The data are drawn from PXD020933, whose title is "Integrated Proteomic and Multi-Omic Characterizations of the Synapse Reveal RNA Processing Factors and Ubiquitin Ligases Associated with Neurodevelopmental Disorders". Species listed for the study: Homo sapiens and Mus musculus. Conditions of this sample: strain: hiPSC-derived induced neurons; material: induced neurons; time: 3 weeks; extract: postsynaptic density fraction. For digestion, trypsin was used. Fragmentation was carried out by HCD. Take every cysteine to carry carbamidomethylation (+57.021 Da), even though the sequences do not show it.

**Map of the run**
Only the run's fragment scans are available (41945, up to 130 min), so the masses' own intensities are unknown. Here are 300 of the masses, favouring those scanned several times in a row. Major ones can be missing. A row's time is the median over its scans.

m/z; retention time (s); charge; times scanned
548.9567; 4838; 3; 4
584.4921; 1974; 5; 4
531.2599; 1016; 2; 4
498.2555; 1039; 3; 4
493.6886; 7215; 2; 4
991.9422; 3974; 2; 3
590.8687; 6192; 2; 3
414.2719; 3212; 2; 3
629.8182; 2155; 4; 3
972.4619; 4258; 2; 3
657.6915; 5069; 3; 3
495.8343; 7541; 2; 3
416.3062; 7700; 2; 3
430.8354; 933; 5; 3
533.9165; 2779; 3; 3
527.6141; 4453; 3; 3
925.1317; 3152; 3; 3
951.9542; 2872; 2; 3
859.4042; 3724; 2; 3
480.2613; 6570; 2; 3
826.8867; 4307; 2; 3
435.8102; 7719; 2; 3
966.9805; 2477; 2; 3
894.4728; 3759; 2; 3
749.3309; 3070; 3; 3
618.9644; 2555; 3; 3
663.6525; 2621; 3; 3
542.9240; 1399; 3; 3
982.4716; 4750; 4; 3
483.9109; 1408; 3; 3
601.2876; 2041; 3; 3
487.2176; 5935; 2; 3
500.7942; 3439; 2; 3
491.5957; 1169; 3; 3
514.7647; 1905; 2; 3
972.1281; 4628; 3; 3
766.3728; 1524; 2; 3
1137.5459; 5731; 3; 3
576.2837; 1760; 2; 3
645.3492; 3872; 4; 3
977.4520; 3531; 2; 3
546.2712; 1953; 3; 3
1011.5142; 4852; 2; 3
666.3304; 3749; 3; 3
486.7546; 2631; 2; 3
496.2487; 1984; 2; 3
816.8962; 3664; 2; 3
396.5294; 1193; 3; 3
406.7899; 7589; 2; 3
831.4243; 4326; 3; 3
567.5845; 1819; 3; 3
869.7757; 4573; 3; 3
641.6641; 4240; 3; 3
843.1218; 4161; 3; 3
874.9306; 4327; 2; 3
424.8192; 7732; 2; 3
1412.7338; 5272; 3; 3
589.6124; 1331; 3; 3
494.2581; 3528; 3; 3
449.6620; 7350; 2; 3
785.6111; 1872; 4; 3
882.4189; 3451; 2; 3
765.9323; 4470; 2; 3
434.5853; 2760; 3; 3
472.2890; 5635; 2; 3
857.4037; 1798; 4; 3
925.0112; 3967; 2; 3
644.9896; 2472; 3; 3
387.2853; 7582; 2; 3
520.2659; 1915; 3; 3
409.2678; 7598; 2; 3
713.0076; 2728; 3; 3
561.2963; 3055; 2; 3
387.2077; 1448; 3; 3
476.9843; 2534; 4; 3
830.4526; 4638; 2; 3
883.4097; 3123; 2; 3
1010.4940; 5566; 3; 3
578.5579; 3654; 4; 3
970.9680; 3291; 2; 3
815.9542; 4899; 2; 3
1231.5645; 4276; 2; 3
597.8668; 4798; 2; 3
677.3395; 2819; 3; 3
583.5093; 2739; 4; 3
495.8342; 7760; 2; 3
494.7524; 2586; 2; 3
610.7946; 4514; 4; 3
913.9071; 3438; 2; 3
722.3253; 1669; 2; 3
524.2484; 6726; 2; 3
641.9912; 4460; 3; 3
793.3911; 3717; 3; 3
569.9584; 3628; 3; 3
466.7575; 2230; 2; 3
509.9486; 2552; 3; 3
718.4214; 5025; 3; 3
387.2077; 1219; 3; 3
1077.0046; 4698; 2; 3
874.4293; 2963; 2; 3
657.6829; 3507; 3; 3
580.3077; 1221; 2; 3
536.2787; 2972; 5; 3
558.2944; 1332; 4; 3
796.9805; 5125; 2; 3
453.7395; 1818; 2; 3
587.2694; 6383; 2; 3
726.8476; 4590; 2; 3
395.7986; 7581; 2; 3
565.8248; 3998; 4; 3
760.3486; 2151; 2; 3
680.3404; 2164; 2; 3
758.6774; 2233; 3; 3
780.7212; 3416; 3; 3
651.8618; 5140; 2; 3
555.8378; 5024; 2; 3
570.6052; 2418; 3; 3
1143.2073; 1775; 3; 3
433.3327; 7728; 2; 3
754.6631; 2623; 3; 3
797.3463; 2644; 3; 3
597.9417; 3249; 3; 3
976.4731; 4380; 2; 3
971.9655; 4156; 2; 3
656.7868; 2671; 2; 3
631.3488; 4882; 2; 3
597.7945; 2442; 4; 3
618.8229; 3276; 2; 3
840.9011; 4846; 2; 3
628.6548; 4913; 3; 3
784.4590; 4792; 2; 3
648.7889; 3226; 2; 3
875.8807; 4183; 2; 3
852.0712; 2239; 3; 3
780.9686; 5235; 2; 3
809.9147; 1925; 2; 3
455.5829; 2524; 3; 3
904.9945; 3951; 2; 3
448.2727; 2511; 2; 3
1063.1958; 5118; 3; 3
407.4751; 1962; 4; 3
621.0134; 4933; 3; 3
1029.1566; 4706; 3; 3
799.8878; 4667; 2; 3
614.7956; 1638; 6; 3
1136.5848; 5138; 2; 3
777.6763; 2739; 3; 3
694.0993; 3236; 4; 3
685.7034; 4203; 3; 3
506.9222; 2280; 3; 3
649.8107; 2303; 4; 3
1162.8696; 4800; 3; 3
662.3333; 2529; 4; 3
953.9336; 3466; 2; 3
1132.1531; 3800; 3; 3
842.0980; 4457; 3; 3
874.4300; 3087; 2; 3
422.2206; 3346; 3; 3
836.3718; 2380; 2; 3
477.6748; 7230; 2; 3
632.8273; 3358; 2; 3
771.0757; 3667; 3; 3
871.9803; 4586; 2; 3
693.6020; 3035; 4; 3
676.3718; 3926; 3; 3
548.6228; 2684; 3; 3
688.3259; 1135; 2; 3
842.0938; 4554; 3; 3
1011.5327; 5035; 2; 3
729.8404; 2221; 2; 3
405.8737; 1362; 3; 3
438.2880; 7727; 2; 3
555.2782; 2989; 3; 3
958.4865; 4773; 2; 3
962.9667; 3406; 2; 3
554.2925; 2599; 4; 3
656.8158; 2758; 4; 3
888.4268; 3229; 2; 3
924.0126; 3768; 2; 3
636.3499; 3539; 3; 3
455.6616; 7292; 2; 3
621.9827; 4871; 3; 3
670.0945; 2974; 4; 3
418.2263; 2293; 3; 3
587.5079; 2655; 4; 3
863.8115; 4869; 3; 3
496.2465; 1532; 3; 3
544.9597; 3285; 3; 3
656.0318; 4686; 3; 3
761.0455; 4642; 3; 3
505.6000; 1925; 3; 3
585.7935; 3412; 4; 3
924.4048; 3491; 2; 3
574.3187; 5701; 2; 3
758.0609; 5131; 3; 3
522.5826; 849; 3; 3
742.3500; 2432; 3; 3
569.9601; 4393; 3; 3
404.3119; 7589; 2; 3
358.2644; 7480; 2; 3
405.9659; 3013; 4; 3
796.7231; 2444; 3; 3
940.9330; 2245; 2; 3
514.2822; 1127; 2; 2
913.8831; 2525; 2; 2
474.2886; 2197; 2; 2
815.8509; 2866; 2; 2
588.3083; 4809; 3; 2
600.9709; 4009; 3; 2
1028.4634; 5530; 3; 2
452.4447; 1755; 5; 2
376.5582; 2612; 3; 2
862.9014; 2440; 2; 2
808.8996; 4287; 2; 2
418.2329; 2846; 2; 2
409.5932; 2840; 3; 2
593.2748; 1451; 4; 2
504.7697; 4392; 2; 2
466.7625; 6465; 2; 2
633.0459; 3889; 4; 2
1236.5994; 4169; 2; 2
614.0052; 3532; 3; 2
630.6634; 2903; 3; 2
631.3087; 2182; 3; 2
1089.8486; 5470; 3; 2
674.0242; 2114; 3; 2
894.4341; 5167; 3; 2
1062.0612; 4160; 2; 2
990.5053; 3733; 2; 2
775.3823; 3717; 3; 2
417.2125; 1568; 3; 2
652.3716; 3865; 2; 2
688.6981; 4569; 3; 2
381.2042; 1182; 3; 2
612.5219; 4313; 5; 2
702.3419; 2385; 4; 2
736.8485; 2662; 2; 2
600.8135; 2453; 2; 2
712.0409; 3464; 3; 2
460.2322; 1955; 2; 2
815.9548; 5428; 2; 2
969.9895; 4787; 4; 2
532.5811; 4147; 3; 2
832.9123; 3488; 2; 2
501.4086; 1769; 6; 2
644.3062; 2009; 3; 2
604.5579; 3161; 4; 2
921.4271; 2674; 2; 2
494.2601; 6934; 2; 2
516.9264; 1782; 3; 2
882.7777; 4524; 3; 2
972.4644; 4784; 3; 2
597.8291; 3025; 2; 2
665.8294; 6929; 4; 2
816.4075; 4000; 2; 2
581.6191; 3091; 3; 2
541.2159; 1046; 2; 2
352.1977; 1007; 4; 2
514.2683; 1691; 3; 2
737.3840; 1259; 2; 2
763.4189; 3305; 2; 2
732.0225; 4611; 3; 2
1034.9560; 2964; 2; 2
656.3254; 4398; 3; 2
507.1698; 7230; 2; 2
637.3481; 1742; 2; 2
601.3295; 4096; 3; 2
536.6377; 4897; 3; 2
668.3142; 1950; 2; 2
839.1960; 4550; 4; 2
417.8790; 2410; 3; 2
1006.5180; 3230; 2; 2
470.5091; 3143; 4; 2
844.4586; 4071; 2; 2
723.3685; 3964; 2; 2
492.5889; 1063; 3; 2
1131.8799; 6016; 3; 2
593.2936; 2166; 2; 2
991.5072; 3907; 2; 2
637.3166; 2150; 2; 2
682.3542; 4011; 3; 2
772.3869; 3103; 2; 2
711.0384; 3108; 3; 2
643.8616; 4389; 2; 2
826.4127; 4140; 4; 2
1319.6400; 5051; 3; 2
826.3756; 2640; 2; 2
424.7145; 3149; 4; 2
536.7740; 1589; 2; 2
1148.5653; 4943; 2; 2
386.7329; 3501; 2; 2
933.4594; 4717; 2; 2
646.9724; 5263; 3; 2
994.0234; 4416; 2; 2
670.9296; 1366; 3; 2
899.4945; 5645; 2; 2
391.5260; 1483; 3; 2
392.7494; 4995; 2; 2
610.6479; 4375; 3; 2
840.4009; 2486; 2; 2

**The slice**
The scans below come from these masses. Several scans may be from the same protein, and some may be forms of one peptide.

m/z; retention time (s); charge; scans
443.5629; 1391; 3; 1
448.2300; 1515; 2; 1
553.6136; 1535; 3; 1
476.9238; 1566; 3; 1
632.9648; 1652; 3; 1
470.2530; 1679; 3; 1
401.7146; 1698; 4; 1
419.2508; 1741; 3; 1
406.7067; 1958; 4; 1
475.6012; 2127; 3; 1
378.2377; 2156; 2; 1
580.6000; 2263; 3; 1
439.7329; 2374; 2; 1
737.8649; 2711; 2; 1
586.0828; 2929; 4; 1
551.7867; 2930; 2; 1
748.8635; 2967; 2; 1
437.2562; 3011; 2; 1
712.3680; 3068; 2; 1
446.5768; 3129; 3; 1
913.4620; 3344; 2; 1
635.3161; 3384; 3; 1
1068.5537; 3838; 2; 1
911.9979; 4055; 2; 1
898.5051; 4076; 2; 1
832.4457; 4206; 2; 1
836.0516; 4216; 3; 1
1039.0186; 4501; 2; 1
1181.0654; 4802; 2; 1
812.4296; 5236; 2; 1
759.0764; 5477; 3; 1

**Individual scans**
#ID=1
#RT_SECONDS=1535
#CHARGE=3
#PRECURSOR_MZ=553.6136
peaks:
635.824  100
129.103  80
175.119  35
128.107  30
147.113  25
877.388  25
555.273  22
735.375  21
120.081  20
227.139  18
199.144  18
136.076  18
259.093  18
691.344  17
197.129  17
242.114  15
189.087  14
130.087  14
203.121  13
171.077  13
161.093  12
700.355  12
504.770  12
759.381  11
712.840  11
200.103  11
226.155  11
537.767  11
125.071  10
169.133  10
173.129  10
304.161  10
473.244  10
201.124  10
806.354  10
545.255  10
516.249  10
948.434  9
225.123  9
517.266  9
What each peak is: 175.119 -> y1; 304.161 -> y2; 473.244 -> y8^2; 537.767 -> y9^2; 635.824 -> y11^2; 735.375 -> y13^2; 189.087 -> b2; 691.344 -> y12-NH3^2; 171.077 -> b2-H2O; 242.114 -> b3-H2O; 161.093 -> a2
Top hit: TSAQPVEGAVEERER via the M+1 peak [90%]
Source protein: Regulating synaptic membrane exocytosis protein 1 (RIMS1, Q86UR5)

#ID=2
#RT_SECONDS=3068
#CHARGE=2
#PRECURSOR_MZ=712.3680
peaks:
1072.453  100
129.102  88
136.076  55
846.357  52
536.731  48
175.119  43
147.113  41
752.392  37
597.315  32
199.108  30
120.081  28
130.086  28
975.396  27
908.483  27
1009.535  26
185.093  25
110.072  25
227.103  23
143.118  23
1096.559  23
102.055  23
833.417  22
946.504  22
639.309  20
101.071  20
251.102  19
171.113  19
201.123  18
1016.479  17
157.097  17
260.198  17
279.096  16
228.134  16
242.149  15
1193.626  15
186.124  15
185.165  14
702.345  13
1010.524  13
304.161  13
What each peak is: 175.119 -> y1; 304.161 -> y2; 639.309 -> y5; 752.392 -> y6; 908.483 -> y8; 1009.535 -> y9; 1096.559 -> y10; 1193.626 -> y11; 597.315 -> y11^2; 946.504 -> b9; 201.123 -> a2; 102.055 -> imm. E; 136.076 -> imm. Y
Top hit: IDPSTGVLYTAER via the M+2 peak [99%]
Source protein: Protocadherin Fat 3 (FAT3, Q8TDW7)

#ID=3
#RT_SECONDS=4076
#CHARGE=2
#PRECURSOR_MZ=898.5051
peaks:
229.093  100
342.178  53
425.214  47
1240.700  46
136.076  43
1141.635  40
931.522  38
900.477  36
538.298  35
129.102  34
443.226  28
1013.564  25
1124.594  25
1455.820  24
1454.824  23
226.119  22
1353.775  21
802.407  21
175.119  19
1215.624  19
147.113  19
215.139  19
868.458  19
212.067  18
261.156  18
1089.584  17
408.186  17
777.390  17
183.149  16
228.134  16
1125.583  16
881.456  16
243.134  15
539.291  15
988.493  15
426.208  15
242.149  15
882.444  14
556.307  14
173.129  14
What each peak is: 147.113 -> y1; 261.156 -> y2; 1013.564 -> y10; 1240.700 -> y12; 1353.775 -> y13; 1454.824 -> y14; 229.093 -> b2; 342.178 -> b3; 443.226 -> b4; 556.307 -> b5; 129.102 -> y1-H2O; 1124.594 -> y11-NH3; 212.067 -> b2-NH3; 425.214 -> b4-H2O; 538.298 -> b5-H2O; 215.139 -> int. IT; 228.134 -> int. NI; 1455.820 -> y14 isotope
Top hit: NNITLVQDPATAALLNK [99%]
Source protein: Protocadherin Fat 3 (FAT3, Q8TDW7)

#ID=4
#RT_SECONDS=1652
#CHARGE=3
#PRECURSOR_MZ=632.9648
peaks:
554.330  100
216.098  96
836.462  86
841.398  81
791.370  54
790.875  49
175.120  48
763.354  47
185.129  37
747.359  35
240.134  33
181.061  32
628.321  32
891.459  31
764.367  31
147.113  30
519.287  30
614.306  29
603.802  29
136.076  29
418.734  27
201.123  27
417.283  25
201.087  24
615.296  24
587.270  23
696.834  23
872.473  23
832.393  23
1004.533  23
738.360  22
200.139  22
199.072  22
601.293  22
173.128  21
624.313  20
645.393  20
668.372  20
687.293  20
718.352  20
What each peak is: 175.120 -> y1; 519.287 -> y5; 763.354 -> y7; 891.459 -> y8; 1004.533 -> y9; 603.802 -> y11^2; 696.834 -> y13^2; 747.359 -> y14^2; 790.875 -> y15^2; 841.398 -> y16^2; 216.098 -> b2; 738.360 -> y14-H2O^2; 832.393 -> y16-H2O^2; 199.072 -> b2-NH3; 173.128 -> int. IS-CO; 201.123 -> int. IS; 791.370 -> y15^2 isotope
Top hit: SQTSTADSDLKEDGISSR [99%]
Source protein: MAP/microtubule affinity-regulating kinase 3 (MARK3, P27448)

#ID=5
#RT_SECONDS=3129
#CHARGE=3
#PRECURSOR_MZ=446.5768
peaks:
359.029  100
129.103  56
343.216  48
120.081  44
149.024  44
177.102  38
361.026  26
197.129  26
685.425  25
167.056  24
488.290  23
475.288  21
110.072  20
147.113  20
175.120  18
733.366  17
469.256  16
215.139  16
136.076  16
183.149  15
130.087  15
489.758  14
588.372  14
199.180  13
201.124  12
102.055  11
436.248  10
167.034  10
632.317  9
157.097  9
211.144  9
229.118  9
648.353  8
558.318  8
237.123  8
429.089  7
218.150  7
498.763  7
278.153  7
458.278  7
What each peak is: 147.113 -> y1; 278.153 -> y2; 488.290 -> y4; 498.763 -> y8^2; 129.103 -> y1-H2O; 130.087 -> y1-NH3; 489.758 -> y8-H2O^2; 102.055 -> a1; 215.139 -> a2; 110.072 -> imm. H
Top hit: ELVEELHPLMK [90%]
Source protein: Protein furry homolog (FRY, Q5TBA9)

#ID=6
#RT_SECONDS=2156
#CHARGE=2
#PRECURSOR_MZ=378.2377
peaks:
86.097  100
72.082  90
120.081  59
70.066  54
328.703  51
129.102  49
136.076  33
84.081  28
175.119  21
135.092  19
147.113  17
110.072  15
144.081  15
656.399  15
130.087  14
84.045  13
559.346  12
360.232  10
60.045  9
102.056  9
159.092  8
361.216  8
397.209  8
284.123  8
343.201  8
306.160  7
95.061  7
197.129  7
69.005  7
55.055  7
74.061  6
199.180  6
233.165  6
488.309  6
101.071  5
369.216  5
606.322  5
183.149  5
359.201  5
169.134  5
What each peak is: 147.113 -> y1; 488.309 -> y4; 559.346 -> y5; 656.399 -> y6; 328.703 -> y6^2; 197.129 -> b2; 129.102 -> y1-H2O; 130.087 -> y1-NH3; 169.134 -> a2; 284.123 -> int. PAD; 397.209 -> int. PADL; 70.066 -> imm. P; 72.082 -> imm. V; 84.081 -> imm. K-NH3; 86.097 -> imm. L/I
Top hit: VPADLLK [90%]
Source protein: DNA-dependent protein kinase catalytic subunit (PRKDC, P78527) (or a close relative)

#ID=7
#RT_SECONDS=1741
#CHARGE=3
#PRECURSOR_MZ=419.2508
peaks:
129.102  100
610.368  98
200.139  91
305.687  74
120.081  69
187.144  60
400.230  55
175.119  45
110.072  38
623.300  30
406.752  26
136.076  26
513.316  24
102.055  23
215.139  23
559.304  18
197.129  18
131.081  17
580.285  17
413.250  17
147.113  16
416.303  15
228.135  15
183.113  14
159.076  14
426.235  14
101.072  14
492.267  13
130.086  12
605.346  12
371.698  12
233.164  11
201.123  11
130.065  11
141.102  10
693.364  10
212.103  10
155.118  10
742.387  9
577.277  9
What each peak is: 175.119 -> y1; 416.303 -> y3; 406.752 -> y7^2; 200.139 -> y3-NH3^2; 426.235 -> b4-H2O; 102.055 -> a1; 413.250 -> prec-H2O^3
Top hit: ESKVPADLLKR [90%]
Source protein: DNA-dependent protein kinase catalytic subunit (PRKDC, P78527)

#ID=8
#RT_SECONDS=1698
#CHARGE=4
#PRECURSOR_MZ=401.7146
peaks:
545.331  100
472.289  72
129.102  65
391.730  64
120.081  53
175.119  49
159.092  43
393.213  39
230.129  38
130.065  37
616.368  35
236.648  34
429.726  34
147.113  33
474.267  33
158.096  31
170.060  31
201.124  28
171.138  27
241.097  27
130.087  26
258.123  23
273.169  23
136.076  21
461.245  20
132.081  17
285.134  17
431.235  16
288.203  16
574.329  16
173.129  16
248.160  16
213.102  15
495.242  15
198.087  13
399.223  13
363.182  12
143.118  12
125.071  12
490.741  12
What each peak is: 147.113 -> y1; 431.235 -> y3; 429.726 -> b7^2; 129.102 -> y1-H2O; 130.087 -> y1-NH3; 120.081 -> imm. F
Top hit: RLDRETSPAFHFK [90%]
Source protein: Protocadherin Fat 3 (FAT3, Q8TDW7)

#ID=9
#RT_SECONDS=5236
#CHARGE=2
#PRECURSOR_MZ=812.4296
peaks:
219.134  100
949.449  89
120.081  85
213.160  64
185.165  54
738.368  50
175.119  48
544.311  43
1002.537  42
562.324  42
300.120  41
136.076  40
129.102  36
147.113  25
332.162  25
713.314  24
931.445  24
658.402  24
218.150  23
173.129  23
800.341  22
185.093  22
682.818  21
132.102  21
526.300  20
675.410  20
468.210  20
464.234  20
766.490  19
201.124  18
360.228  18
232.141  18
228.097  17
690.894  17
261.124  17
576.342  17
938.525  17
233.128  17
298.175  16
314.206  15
What each peak is: 132.102 -> y1; 219.134 -> y2; 464.234 -> y5; 949.449 -> y10; 213.160 -> b2; 314.206 -> b3; 562.324 -> b5; 675.410 -> b6; 201.124 -> y2-H2O; 931.445 -> y10-H2O; 544.311 -> b5-H2O; 185.165 -> a2; 300.120 -> int. PDS; 120.081 -> imm. F
Top hit: VLTTFLPDSSVSGTSL [90%]
Source protein: Protein furry homolog (FRY, Q5TBA9)

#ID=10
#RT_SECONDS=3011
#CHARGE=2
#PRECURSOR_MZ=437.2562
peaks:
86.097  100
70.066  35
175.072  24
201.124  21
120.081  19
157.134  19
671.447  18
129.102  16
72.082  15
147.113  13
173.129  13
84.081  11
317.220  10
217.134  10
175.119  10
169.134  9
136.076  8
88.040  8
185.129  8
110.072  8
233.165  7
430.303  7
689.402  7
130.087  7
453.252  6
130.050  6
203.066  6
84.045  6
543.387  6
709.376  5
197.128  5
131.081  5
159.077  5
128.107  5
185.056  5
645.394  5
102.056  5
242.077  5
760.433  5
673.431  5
What each peak is: 147.113 -> y1; 317.220 -> y3; 430.303 -> y4; 543.387 -> y5; 671.447 -> y7; 203.066 -> b2; 129.102 -> y1-H2O; 130.087 -> y1-NH3; 185.056 -> b2-H2O; 242.077 -> b3-H2O; 88.040 -> a1; 175.072 -> a2; 157.134 -> int. AL-CO; 185.129 -> int. AL; 84.081 -> imm. K-NH3; 86.097 -> imm. L/I
Top hit: DSGALLGLK [99%]
Source protein: Regulating synaptic membrane exocytosis protein 1 (RIMS1, Q86UR5)

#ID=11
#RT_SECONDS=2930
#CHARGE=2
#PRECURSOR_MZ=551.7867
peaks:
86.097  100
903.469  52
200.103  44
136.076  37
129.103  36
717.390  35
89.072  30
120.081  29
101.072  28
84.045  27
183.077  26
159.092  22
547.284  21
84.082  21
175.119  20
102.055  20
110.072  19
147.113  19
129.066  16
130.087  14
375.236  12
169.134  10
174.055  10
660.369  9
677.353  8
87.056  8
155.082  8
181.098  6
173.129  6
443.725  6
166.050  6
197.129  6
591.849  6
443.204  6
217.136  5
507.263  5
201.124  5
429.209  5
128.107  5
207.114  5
What each peak is: 175.119 -> y1; 375.236 -> y3; 547.284 -> y5; 660.369 -> y6; 717.390 -> y7; 903.469 -> y8; 200.103 -> b2; 443.204 -> b4; 443.725 -> y8-NH3^2; 507.263 -> y9-H2O^2; 183.077 -> b2-NH3; 173.129 -> int. SI-CO; 201.124 -> int. SI; 84.045 -> imm. Q-NH3; 86.097 -> imm. L/I; 101.072 -> imm. Q; 159.092 -> imm. W
Top hit: AQWGIGDSIR [99%]
Source protein: SEC14 domain and spectrin repeat-containing protein 1 (SESTD1, Q86VW0)

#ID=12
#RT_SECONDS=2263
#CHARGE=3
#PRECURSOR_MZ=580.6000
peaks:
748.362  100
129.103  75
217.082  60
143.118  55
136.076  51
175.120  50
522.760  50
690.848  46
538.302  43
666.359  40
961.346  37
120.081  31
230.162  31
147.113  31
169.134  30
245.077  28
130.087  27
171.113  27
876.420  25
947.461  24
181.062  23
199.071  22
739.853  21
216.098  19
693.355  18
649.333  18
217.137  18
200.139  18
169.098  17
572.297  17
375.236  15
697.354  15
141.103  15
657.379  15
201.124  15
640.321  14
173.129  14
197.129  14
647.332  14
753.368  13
What each peak is: 175.120 -> y1; 375.236 -> y3; 538.302 -> y4; 666.359 -> y5; 647.332 -> y11^2; 690.848 -> y12^2; 748.362 -> y13^2; 245.077 -> b2; 961.346 -> b9; 649.333 -> y5-NH3; 739.853 -> y13-NH3^2; 217.082 -> a2; 173.129 -> int. SI-CO; 201.124 -> int. SI; 136.076 -> imm. Y
Top hit: DEDSGRDGEIQYSIR [99%]
Source protein: Protocadherin Fat 3 (FAT3, Q8TDW7)

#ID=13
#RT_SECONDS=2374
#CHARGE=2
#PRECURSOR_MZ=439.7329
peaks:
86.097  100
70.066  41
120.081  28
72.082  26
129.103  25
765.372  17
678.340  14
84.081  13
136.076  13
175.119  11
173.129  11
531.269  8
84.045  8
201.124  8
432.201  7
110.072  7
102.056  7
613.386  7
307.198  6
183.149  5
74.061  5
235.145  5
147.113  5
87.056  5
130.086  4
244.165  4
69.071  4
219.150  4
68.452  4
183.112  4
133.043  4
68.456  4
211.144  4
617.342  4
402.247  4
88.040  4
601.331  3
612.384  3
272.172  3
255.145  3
What each peak is: 175.119 -> y1; 272.172 -> y2; 432.201 -> y3; 531.269 -> y4; 678.340 -> y5; 765.372 -> y6; 201.124 -> b2; 255.145 -> y2-NH3; 183.112 -> b2-H2O; 173.129 -> a2; 70.066 -> imm. P; 72.082 -> imm. V; 86.097 -> imm. L/I; 120.081 -> imm. F; 133.043 -> imm. C(cam)
Top hit: ISFVCPR [99%]
Source protein: Protocadherin Fat 3 (FAT3, Q8TDW7)

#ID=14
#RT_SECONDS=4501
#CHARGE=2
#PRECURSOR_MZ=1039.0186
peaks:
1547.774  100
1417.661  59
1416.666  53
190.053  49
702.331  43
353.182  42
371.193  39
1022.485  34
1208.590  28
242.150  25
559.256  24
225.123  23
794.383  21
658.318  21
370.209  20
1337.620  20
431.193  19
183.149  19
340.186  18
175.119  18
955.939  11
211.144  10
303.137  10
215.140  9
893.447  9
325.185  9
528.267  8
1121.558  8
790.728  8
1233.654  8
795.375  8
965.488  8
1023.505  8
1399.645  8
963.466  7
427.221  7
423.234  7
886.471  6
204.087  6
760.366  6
What each peak is: none made
Top hit: unidentified

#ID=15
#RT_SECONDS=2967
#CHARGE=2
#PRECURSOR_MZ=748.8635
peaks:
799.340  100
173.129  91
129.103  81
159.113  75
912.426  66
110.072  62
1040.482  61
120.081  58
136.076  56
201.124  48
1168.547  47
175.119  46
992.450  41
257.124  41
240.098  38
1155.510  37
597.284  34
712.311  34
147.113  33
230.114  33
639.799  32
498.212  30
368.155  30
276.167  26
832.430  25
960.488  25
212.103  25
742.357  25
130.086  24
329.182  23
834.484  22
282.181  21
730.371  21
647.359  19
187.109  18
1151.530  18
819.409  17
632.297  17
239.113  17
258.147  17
What each peak is: 175.119 -> y1; 498.212 -> y3; 597.284 -> y4; 712.311 -> y5; 799.340 -> y6; 912.426 -> y7; 1040.482 -> y8; 1168.547 -> y9; 201.124 -> b2; 329.182 -> b3; 1151.530 -> y9-NH3; 639.799 -> y10-H2O^2; 173.129 -> a2; 257.124 -> int. QQ; 136.076 -> imm. Y
Top hit: SLQQQLSDVCYR [99%]
Source protein: SEC14 domain and spectrin repeat-containing protein 1 (SESTD1, Q86VW0)

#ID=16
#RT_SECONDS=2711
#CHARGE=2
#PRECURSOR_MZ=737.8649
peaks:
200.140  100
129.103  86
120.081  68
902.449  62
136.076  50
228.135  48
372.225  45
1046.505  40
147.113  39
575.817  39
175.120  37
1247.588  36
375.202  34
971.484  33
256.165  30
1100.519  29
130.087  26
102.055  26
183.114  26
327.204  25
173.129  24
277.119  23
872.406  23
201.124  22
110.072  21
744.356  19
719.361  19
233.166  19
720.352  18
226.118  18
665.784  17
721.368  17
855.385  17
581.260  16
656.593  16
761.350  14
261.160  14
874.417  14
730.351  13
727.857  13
What each peak is: 147.113 -> y1; 372.225 -> y3; 744.356 -> y6; 872.406 -> y7; 971.484 -> y8; 1100.519 -> y9; 1247.588 -> y10; 228.135 -> b2; 375.202 -> b3; 129.103 -> y1-H2O; 130.087 -> y1-NH3; 855.385 -> y7-NH3; 200.140 -> a2; 226.118 -> int. PQ; 233.166 -> int. LF-CO; 261.160 -> int. LF; 277.119 -> int. FE; 102.055 -> imm. E; 120.081 -> imm. F
Top hit: NLFEVQENEPQK [99%]
Source protein: Voltage-dependent calcium channel subunit alpha-2/delta-2 (CACNA2D2, Q9NY47)

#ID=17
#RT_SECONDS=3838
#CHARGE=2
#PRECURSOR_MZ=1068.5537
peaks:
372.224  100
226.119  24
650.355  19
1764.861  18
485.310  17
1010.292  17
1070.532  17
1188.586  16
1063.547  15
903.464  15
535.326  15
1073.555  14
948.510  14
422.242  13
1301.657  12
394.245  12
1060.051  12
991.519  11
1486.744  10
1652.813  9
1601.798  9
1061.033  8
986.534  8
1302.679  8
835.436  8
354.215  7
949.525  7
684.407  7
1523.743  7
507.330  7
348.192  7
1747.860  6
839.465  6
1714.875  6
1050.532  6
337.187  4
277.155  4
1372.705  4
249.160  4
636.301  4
What each peak is: 372.224 -> y3; 485.310 -> y4; 684.407 -> y6; 986.534 -> y10; 1073.555 -> y11; 1188.586 -> y12; 1301.657 -> y13; 1372.705 -> y14; 1486.744 -> y15; 1601.798 -> y16; 1714.875 -> y17; 991.519 -> y20^2; 422.242 -> b5; 535.326 -> b6; 650.355 -> b7; 835.436 -> b9; 948.510 -> b10; 1063.547 -> b11; 1523.743 -> b17; 1764.861 -> b19; 354.215 -> y3-H2O; 1747.860 -> b19-NH3; 394.245 -> a5; 507.330 -> a6; 1060.051 -> prec-NH3^2; 226.119 -> int. PQ
Top hit: PGPGLLDNAIDSGSSAAQLPQK [99%]
Source protein: Syndecan-3 (SDC3, O75056)

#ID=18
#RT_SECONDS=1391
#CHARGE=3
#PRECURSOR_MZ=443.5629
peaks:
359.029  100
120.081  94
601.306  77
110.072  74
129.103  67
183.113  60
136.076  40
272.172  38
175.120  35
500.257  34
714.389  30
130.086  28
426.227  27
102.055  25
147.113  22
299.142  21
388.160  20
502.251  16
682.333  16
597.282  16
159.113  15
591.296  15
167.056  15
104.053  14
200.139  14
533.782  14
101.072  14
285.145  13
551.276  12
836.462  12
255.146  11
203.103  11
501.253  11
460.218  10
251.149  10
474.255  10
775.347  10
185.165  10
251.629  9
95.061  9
What each peak is: 175.120 -> y1; 272.172 -> y2; 500.257 -> y5; 601.306 -> y6; 714.389 -> y7; 426.227 -> y8^2; 551.276 -> y10^2; 255.146 -> y2-NH3; 460.218 -> b4-H2O; 597.282 -> b5-H2O; 299.142 -> b5-H2O^2; 101.072 -> a1; 200.139 -> a2; 251.149 -> int. HI; 388.160 -> int. SYH; 110.072 -> imm. H; 136.076 -> imm. Y
Top hit: QVSYHITGGNPR [99%]
Source protein: Protocadherin Fat 3 (FAT3, Q8TDW7)

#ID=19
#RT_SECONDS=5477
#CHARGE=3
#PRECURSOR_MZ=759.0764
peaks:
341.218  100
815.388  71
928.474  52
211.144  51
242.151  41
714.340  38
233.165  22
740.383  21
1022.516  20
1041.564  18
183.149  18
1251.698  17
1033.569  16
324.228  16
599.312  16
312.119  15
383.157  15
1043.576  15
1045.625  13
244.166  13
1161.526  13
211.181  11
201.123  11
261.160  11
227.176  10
What each peak is: none made
Top hit: no reliable match

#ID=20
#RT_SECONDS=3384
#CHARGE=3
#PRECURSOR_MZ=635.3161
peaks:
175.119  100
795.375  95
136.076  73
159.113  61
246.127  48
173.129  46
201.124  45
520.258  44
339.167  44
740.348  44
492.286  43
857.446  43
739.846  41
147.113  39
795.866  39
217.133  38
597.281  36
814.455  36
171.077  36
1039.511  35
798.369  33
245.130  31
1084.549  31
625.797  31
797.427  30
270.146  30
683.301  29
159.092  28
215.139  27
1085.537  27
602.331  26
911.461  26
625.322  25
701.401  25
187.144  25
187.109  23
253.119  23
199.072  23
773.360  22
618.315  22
What each peak is: 175.119 -> y1; 618.315 -> y10^2; 773.360 -> y12^2; 597.281 -> y14^3; 683.301 -> y11-NH3^2; 136.076 -> imm. Y
Top hit: IPFYM(+15.99)STDCENLLKR via the M+1 peak [30%] or ASSAAPSGSGEAESVRRER [5%]
Source protein: MAP/microtubule affinity-regulating kinase 3 (MARK3, P27448), if the peptide is right

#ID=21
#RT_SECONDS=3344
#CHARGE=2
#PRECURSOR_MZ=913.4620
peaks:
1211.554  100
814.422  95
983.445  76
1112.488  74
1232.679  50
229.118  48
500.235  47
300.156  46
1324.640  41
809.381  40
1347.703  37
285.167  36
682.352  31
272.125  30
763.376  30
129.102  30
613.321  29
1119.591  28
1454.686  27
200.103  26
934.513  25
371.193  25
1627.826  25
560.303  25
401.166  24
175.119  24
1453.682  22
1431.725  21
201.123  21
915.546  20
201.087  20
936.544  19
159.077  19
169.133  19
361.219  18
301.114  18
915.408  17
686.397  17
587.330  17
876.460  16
What each peak is: 285.167 -> b3; 934.513 -> b10; 1119.591 -> b12; 560.303 -> b12^2; 1232.679 -> b13; 1347.703 -> b14
Top hit: GARPGPGLLDNAIDSGSSAA [80%]
Source protein: Syndecan-3 (SDC3, O75056), if the peptide is right

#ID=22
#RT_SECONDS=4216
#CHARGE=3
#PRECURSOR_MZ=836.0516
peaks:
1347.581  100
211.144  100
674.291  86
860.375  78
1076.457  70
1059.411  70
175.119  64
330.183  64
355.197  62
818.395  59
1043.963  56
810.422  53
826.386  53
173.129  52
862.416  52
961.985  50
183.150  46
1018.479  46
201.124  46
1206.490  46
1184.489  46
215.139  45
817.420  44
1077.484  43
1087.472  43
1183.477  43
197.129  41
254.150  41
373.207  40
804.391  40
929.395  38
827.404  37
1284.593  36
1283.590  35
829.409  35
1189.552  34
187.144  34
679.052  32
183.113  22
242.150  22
What each peak is: 1059.411 -> y9; 1206.490 -> y10; 1043.963 -> y17^2; 201.124 -> b2; 183.113 -> b2-H2O; 330.183 -> b3-H2O; 173.129 -> a2
Top hit: VTFAPTYKYDLFSDDYDTSEK via the M+1 peak [60%]
Source protein: Synaptojanin-1 (SYNJ1, O43426), if the peptide is right

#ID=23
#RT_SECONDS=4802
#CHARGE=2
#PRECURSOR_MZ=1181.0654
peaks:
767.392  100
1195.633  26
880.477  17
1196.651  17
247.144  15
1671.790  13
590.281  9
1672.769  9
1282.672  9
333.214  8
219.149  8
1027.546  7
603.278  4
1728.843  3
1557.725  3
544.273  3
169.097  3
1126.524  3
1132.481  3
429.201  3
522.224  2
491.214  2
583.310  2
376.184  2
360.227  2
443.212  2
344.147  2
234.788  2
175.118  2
What each peak is: 333.214 -> y3; 583.310 -> y5; 767.392 -> y7; 880.477 -> y8; 1027.546 -> y9; 1195.633 -> y11; 1282.672 -> y12; 1557.725 -> y14; 247.144 -> b2; 360.227 -> b3; 590.281 -> b5; 1672.769 -> b15-H2O; 219.149 -> a2; 169.097 -> int. PA; 344.147 -> int. LDD; 376.184 -> int. FLD; 443.212 -> int. LDDV; 491.214 -> int. FLDD
Top hit: VFLDDVNDCSPAFIPSSYSVK via the M+1 peak [95%]
Source protein: Protocadherin Fat 3 (FAT3, Q8TDW7)

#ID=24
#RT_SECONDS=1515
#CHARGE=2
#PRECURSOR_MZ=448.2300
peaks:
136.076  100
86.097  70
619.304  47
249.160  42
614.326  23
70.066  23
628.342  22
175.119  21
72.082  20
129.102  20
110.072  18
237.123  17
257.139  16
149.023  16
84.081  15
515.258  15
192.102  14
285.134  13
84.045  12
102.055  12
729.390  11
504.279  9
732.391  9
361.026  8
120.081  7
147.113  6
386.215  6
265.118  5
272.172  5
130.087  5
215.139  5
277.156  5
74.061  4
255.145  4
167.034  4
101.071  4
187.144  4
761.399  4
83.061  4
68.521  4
What each peak is: 175.119 -> y1; 504.279 -> y4; 619.304 -> y5; 732.391 -> y6; 277.156 -> b2; 249.160 -> a2; 72.082 -> imm. V; 74.061 -> imm. T; 84.045 -> imm. E-H2O; 86.097 -> imm. L/I; 102.055 -> imm. E; 136.076 -> imm. Y
Top hit: YIDEVTR [99%]
Source protein: Voltage-dependent calcium channel subunit alpha-2/delta-2 (CACNA2D2, Q9NY47)
Likely also present: YTIENPR [z=2] - 265.118 -> b2; 272.172 -> y2; 386.215 -> y3; 515.258 -> y4; 628.342 -> y5; 729.390 -> y6

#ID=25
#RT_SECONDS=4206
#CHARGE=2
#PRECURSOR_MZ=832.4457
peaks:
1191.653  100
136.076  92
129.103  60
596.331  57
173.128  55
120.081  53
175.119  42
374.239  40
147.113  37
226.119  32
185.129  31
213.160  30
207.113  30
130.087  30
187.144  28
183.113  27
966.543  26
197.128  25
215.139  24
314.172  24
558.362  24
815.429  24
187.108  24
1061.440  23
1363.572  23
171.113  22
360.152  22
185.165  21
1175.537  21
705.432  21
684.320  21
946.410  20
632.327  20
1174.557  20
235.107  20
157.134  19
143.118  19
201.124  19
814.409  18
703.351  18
What each peak is: 147.113 -> y1; 374.239 -> y3; 558.362 -> y5; 705.432 -> y6; 966.543 -> y8; 1191.653 -> y10; 596.331 -> y10^2; 215.139 -> b2; 129.103 -> y1-H2O; 130.087 -> y1-NH3; 197.128 -> b2-H2O; 187.144 -> a2; 360.152 -> int. TSGN; 120.081 -> imm. F
Top hit: ITSGNPQNFFAINIK [99%]
Source protein: Protocadherin Fat 3 (FAT3, Q8TDW7)

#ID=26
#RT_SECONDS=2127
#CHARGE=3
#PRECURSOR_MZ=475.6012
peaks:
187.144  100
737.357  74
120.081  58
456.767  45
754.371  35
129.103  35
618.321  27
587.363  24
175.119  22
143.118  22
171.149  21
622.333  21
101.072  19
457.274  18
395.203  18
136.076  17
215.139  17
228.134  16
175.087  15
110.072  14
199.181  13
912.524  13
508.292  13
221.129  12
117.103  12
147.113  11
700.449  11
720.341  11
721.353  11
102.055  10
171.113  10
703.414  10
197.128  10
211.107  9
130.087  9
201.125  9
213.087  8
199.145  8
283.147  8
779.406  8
What each peak is: 147.113 -> y1; 587.363 -> y5; 700.449 -> y6; 912.524 -> y8; 456.767 -> y8^2; 228.134 -> b2; 129.103 -> y1-H2O; 130.087 -> y1-NH3; 211.107 -> b2-NH3; 101.072 -> imm. Q
Top hit: VQAVDPDIGINRK [90%]
Source protein: Protocadherin Fat 3 (FAT3, Q8TDW7)
Likely also present: TLDNLGYR [z=2] - 175.119 -> y1; 215.139 -> b2; 395.203 -> y3; 508.292 -> y4; 622.333 -> y5; 737.357 -> y6

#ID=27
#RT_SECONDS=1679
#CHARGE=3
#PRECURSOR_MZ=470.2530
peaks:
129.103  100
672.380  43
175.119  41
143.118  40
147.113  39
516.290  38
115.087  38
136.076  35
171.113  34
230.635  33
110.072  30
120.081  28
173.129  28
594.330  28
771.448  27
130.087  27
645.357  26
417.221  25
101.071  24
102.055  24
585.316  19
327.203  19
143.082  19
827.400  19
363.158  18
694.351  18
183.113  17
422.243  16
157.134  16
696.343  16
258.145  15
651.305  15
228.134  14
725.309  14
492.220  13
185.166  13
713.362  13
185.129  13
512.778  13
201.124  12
What each peak is: 147.113 -> y1; 645.357 -> y6; 512.778 -> y9^2; 143.082 -> b2; 651.305 -> b6; 129.103 -> y1-H2O; 130.087 -> y1-NH3; 258.145 -> y2-NH3; 115.087 -> a2; 101.071 -> imm. Q; 102.055 -> imm. E; 110.072 -> imm. H
Top hit: AAIEHELPTATQK [90%]
Source protein: Protein phosphatase 1 regulatory subunit 21 (PPP1R21, Q6ZMI0)

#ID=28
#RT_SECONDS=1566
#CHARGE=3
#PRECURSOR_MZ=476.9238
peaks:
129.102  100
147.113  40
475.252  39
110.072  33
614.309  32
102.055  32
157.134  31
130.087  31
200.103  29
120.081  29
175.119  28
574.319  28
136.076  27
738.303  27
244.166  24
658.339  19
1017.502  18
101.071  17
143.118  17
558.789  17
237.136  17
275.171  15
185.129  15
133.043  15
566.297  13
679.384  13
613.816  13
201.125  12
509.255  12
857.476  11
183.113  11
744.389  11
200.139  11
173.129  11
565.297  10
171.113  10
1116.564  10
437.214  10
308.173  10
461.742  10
What each peak is: 147.113 -> y1; 244.166 -> y2; 744.389 -> y6; 857.476 -> y7; 1017.502 -> y8; 509.255 -> y8^2; 1116.564 -> y9; 558.789 -> y9^2; 658.339 -> y11^2; 185.129 -> b2; 129.102 -> y1-H2O; 130.087 -> y1-NH3; 613.816 -> y10-H2O^2; 614.309 -> y10-NH3^2; 157.134 -> a2; 101.071 -> imm. Q; 102.055 -> imm. E; 133.043 -> imm. C(cam)
Top hit: IAQVCLEEKNPK [99%]
Source protein: Protein furry homolog (FRY, Q5TBA9)

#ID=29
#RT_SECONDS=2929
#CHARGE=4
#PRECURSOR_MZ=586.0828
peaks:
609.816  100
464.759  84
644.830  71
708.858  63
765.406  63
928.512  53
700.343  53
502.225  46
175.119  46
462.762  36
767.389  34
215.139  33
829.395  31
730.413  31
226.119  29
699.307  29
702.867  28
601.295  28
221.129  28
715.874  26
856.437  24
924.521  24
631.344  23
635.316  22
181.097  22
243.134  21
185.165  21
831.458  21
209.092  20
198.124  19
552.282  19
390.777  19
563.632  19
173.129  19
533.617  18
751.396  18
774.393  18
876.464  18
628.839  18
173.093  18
What each peak is: 175.119 -> y1; 609.816 -> y10^2; 702.867 -> y12^2; 767.389 -> y13^2; 552.282 -> y9-H2O^2; 601.295 -> y10-NH3^2; 173.129 -> a2
Top hit: SLRKPLLESVPYEEALANRR [60%]
Source protein: Protein phosphatase 1 regulatory subunit 21 (PPP1R21, Q6ZMI0), if the peptide is right

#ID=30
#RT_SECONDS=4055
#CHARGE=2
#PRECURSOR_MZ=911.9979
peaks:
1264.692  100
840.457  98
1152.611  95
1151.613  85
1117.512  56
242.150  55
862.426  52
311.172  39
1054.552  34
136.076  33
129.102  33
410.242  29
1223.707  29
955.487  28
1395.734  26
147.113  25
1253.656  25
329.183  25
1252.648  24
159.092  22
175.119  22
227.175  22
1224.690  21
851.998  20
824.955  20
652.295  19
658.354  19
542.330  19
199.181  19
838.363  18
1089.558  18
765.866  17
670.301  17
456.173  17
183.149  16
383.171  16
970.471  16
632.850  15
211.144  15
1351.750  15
What each peak is: 147.113 -> y1; 542.330 -> y5; 840.457 -> y8; 955.487 -> y9; 1054.552 -> y10; 1264.692 -> y12; 632.850 -> y12^2; 1395.734 -> y13; 242.150 -> b2; 329.183 -> b3; 129.102 -> y1-H2O; 311.172 -> b3-H2O; 410.242 -> b4-H2O
Top hit: LQSVMPLVDPNSPINAK [90%]
Source protein: Protein furry homolog (FRY, Q5TBA9)

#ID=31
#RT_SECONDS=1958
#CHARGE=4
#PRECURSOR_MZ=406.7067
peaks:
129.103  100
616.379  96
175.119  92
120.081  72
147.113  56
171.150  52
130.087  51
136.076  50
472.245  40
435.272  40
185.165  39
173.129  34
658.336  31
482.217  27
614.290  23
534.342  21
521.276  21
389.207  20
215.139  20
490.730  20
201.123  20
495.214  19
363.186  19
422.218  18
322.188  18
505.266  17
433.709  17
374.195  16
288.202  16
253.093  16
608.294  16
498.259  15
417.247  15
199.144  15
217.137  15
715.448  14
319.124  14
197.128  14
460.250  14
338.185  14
What each peak is: 147.113 -> y1; 521.276 -> y4; 658.336 -> y5; 422.218 -> y10^3; 498.259 -> y12^3; 129.103 -> y1-H2O; 130.087 -> y1-NH3; 217.137 -> a2
Top hit: MLDHELVQHCTLK [90%]
Source protein: Protocadherin Fat 3 (FAT3, Q8TDW7)

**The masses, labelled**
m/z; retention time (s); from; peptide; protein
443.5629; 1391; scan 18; QVSYHITGGNPR; FAT3
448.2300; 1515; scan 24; YIDEVTR; CACNA2D2
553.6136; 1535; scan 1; TSAQPVEGAVEERER via the M+1 peak; RIMS1
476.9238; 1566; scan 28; IAQVCLEEKNPK; FRY
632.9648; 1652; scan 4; SQTSTADSDLKEDGISSR; MARK3
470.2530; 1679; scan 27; AAIEHELPTATQK; PPP1R21
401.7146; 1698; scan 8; RLDRETSPAFHFK; FAT3
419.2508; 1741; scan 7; ESKVPADLLKR; PRKDC
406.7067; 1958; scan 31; MLDHELVQHCTLK; FAT3
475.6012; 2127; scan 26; VQAVDPDIGINRK; FAT3
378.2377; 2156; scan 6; VPADLLK; PRKDC (or a close relative)
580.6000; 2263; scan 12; DEDSGRDGEIQYSIR; FAT3
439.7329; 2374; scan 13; ISFVCPR; FAT3
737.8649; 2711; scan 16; NLFEVQENEPQK; CACNA2D2
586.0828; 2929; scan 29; SLRKPLLESVPYEEALANRR (uncertain); PPP1R21, if the peptide is right
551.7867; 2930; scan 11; AQWGIGDSIR; SESTD1
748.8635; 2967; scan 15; SLQQQLSDVCYR; SESTD1
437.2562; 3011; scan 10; DSGALLGLK; RIMS1
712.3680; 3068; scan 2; IDPSTGVLYTAER via the M+2 peak; FAT3
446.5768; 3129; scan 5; ELVEELHPLMK; FRY
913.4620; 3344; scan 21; GARPGPGLLDNAIDSGSSAA (uncertain); SDC3, if the peptide is right
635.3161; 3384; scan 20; IPFYM(+15.99)STDCENLLKR via the M+1 peak (only a guess); MARK3, if the peptide is right
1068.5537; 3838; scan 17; PGPGLLDNAIDSGSSAAQLPQK; SDC3
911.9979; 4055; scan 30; LQSVMPLVDPNSPINAK; FRY
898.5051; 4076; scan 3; NNITLVQDPATAALLNK; FAT3
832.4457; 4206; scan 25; ITSGNPQNFFAINIK; FAT3
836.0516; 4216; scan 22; VTFAPTYKYDLFSDDYDTSEK via the M+1 peak (uncertain); SYNJ1, if the peptide is right
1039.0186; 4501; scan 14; unknown; -
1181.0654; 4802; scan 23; VFLDDVNDCSPAFIPSSYSVK via the M+1 peak; FAT3
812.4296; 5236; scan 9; VLTTFLPDSSVSGTSL; FRY
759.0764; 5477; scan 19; unknown; -

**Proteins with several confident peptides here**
- Scans 1 and 10: 2 peptides of Regulating synaptic membrane exocytosis protein 1 (RIMS1, Q86UR5). These scans cover residues 296-310 and 611-619 of its 1692 residues.
- Scans 2, 3, 8, 12, 13, 18, 23, 25, 26 and 31: 10 peptides of Protocadherin Fat 3 (FAT3, Q8TDW7). These scans cover residues 924-944, 1069-1083, 1187-1201, 1511-1523, 2351-2363, 2770-2782, 2959-2970, 3153-3165, 3772-3778 and 4187-4203 of its 4557 residues.
- Scans 5, 9, 28 and 30: 4 peptides of Protein furry homolog (FRY, Q5TBA9). These scans cover residues 884-900, 1000-1010, 2170-2181 and 2998-3013 of its 3013 residues.
- Scans 6 and 7: 2 peptides of DNA-dependent protein kinase catalytic subunit (PRKDC, P78527). These scans cover residues 3875-3885 of its 4128 residues. 1 of the peptides could also come from a close relative.
- Scans 11 and 15: 2 peptides of SEC14 domain and spectrin repeat-containing protein 1 (SESTD1, Q86VW0). These scans cover residues 298-307 and 354-365 of its 696 residues.
- Scans 16 and 24: 2 peptides of Voltage-dependent calcium channel subunit alpha-2/delta-2 (CACNA2D2, Q9NY47). These scans cover residues 103-114 and 617-623 of its 1150 residues.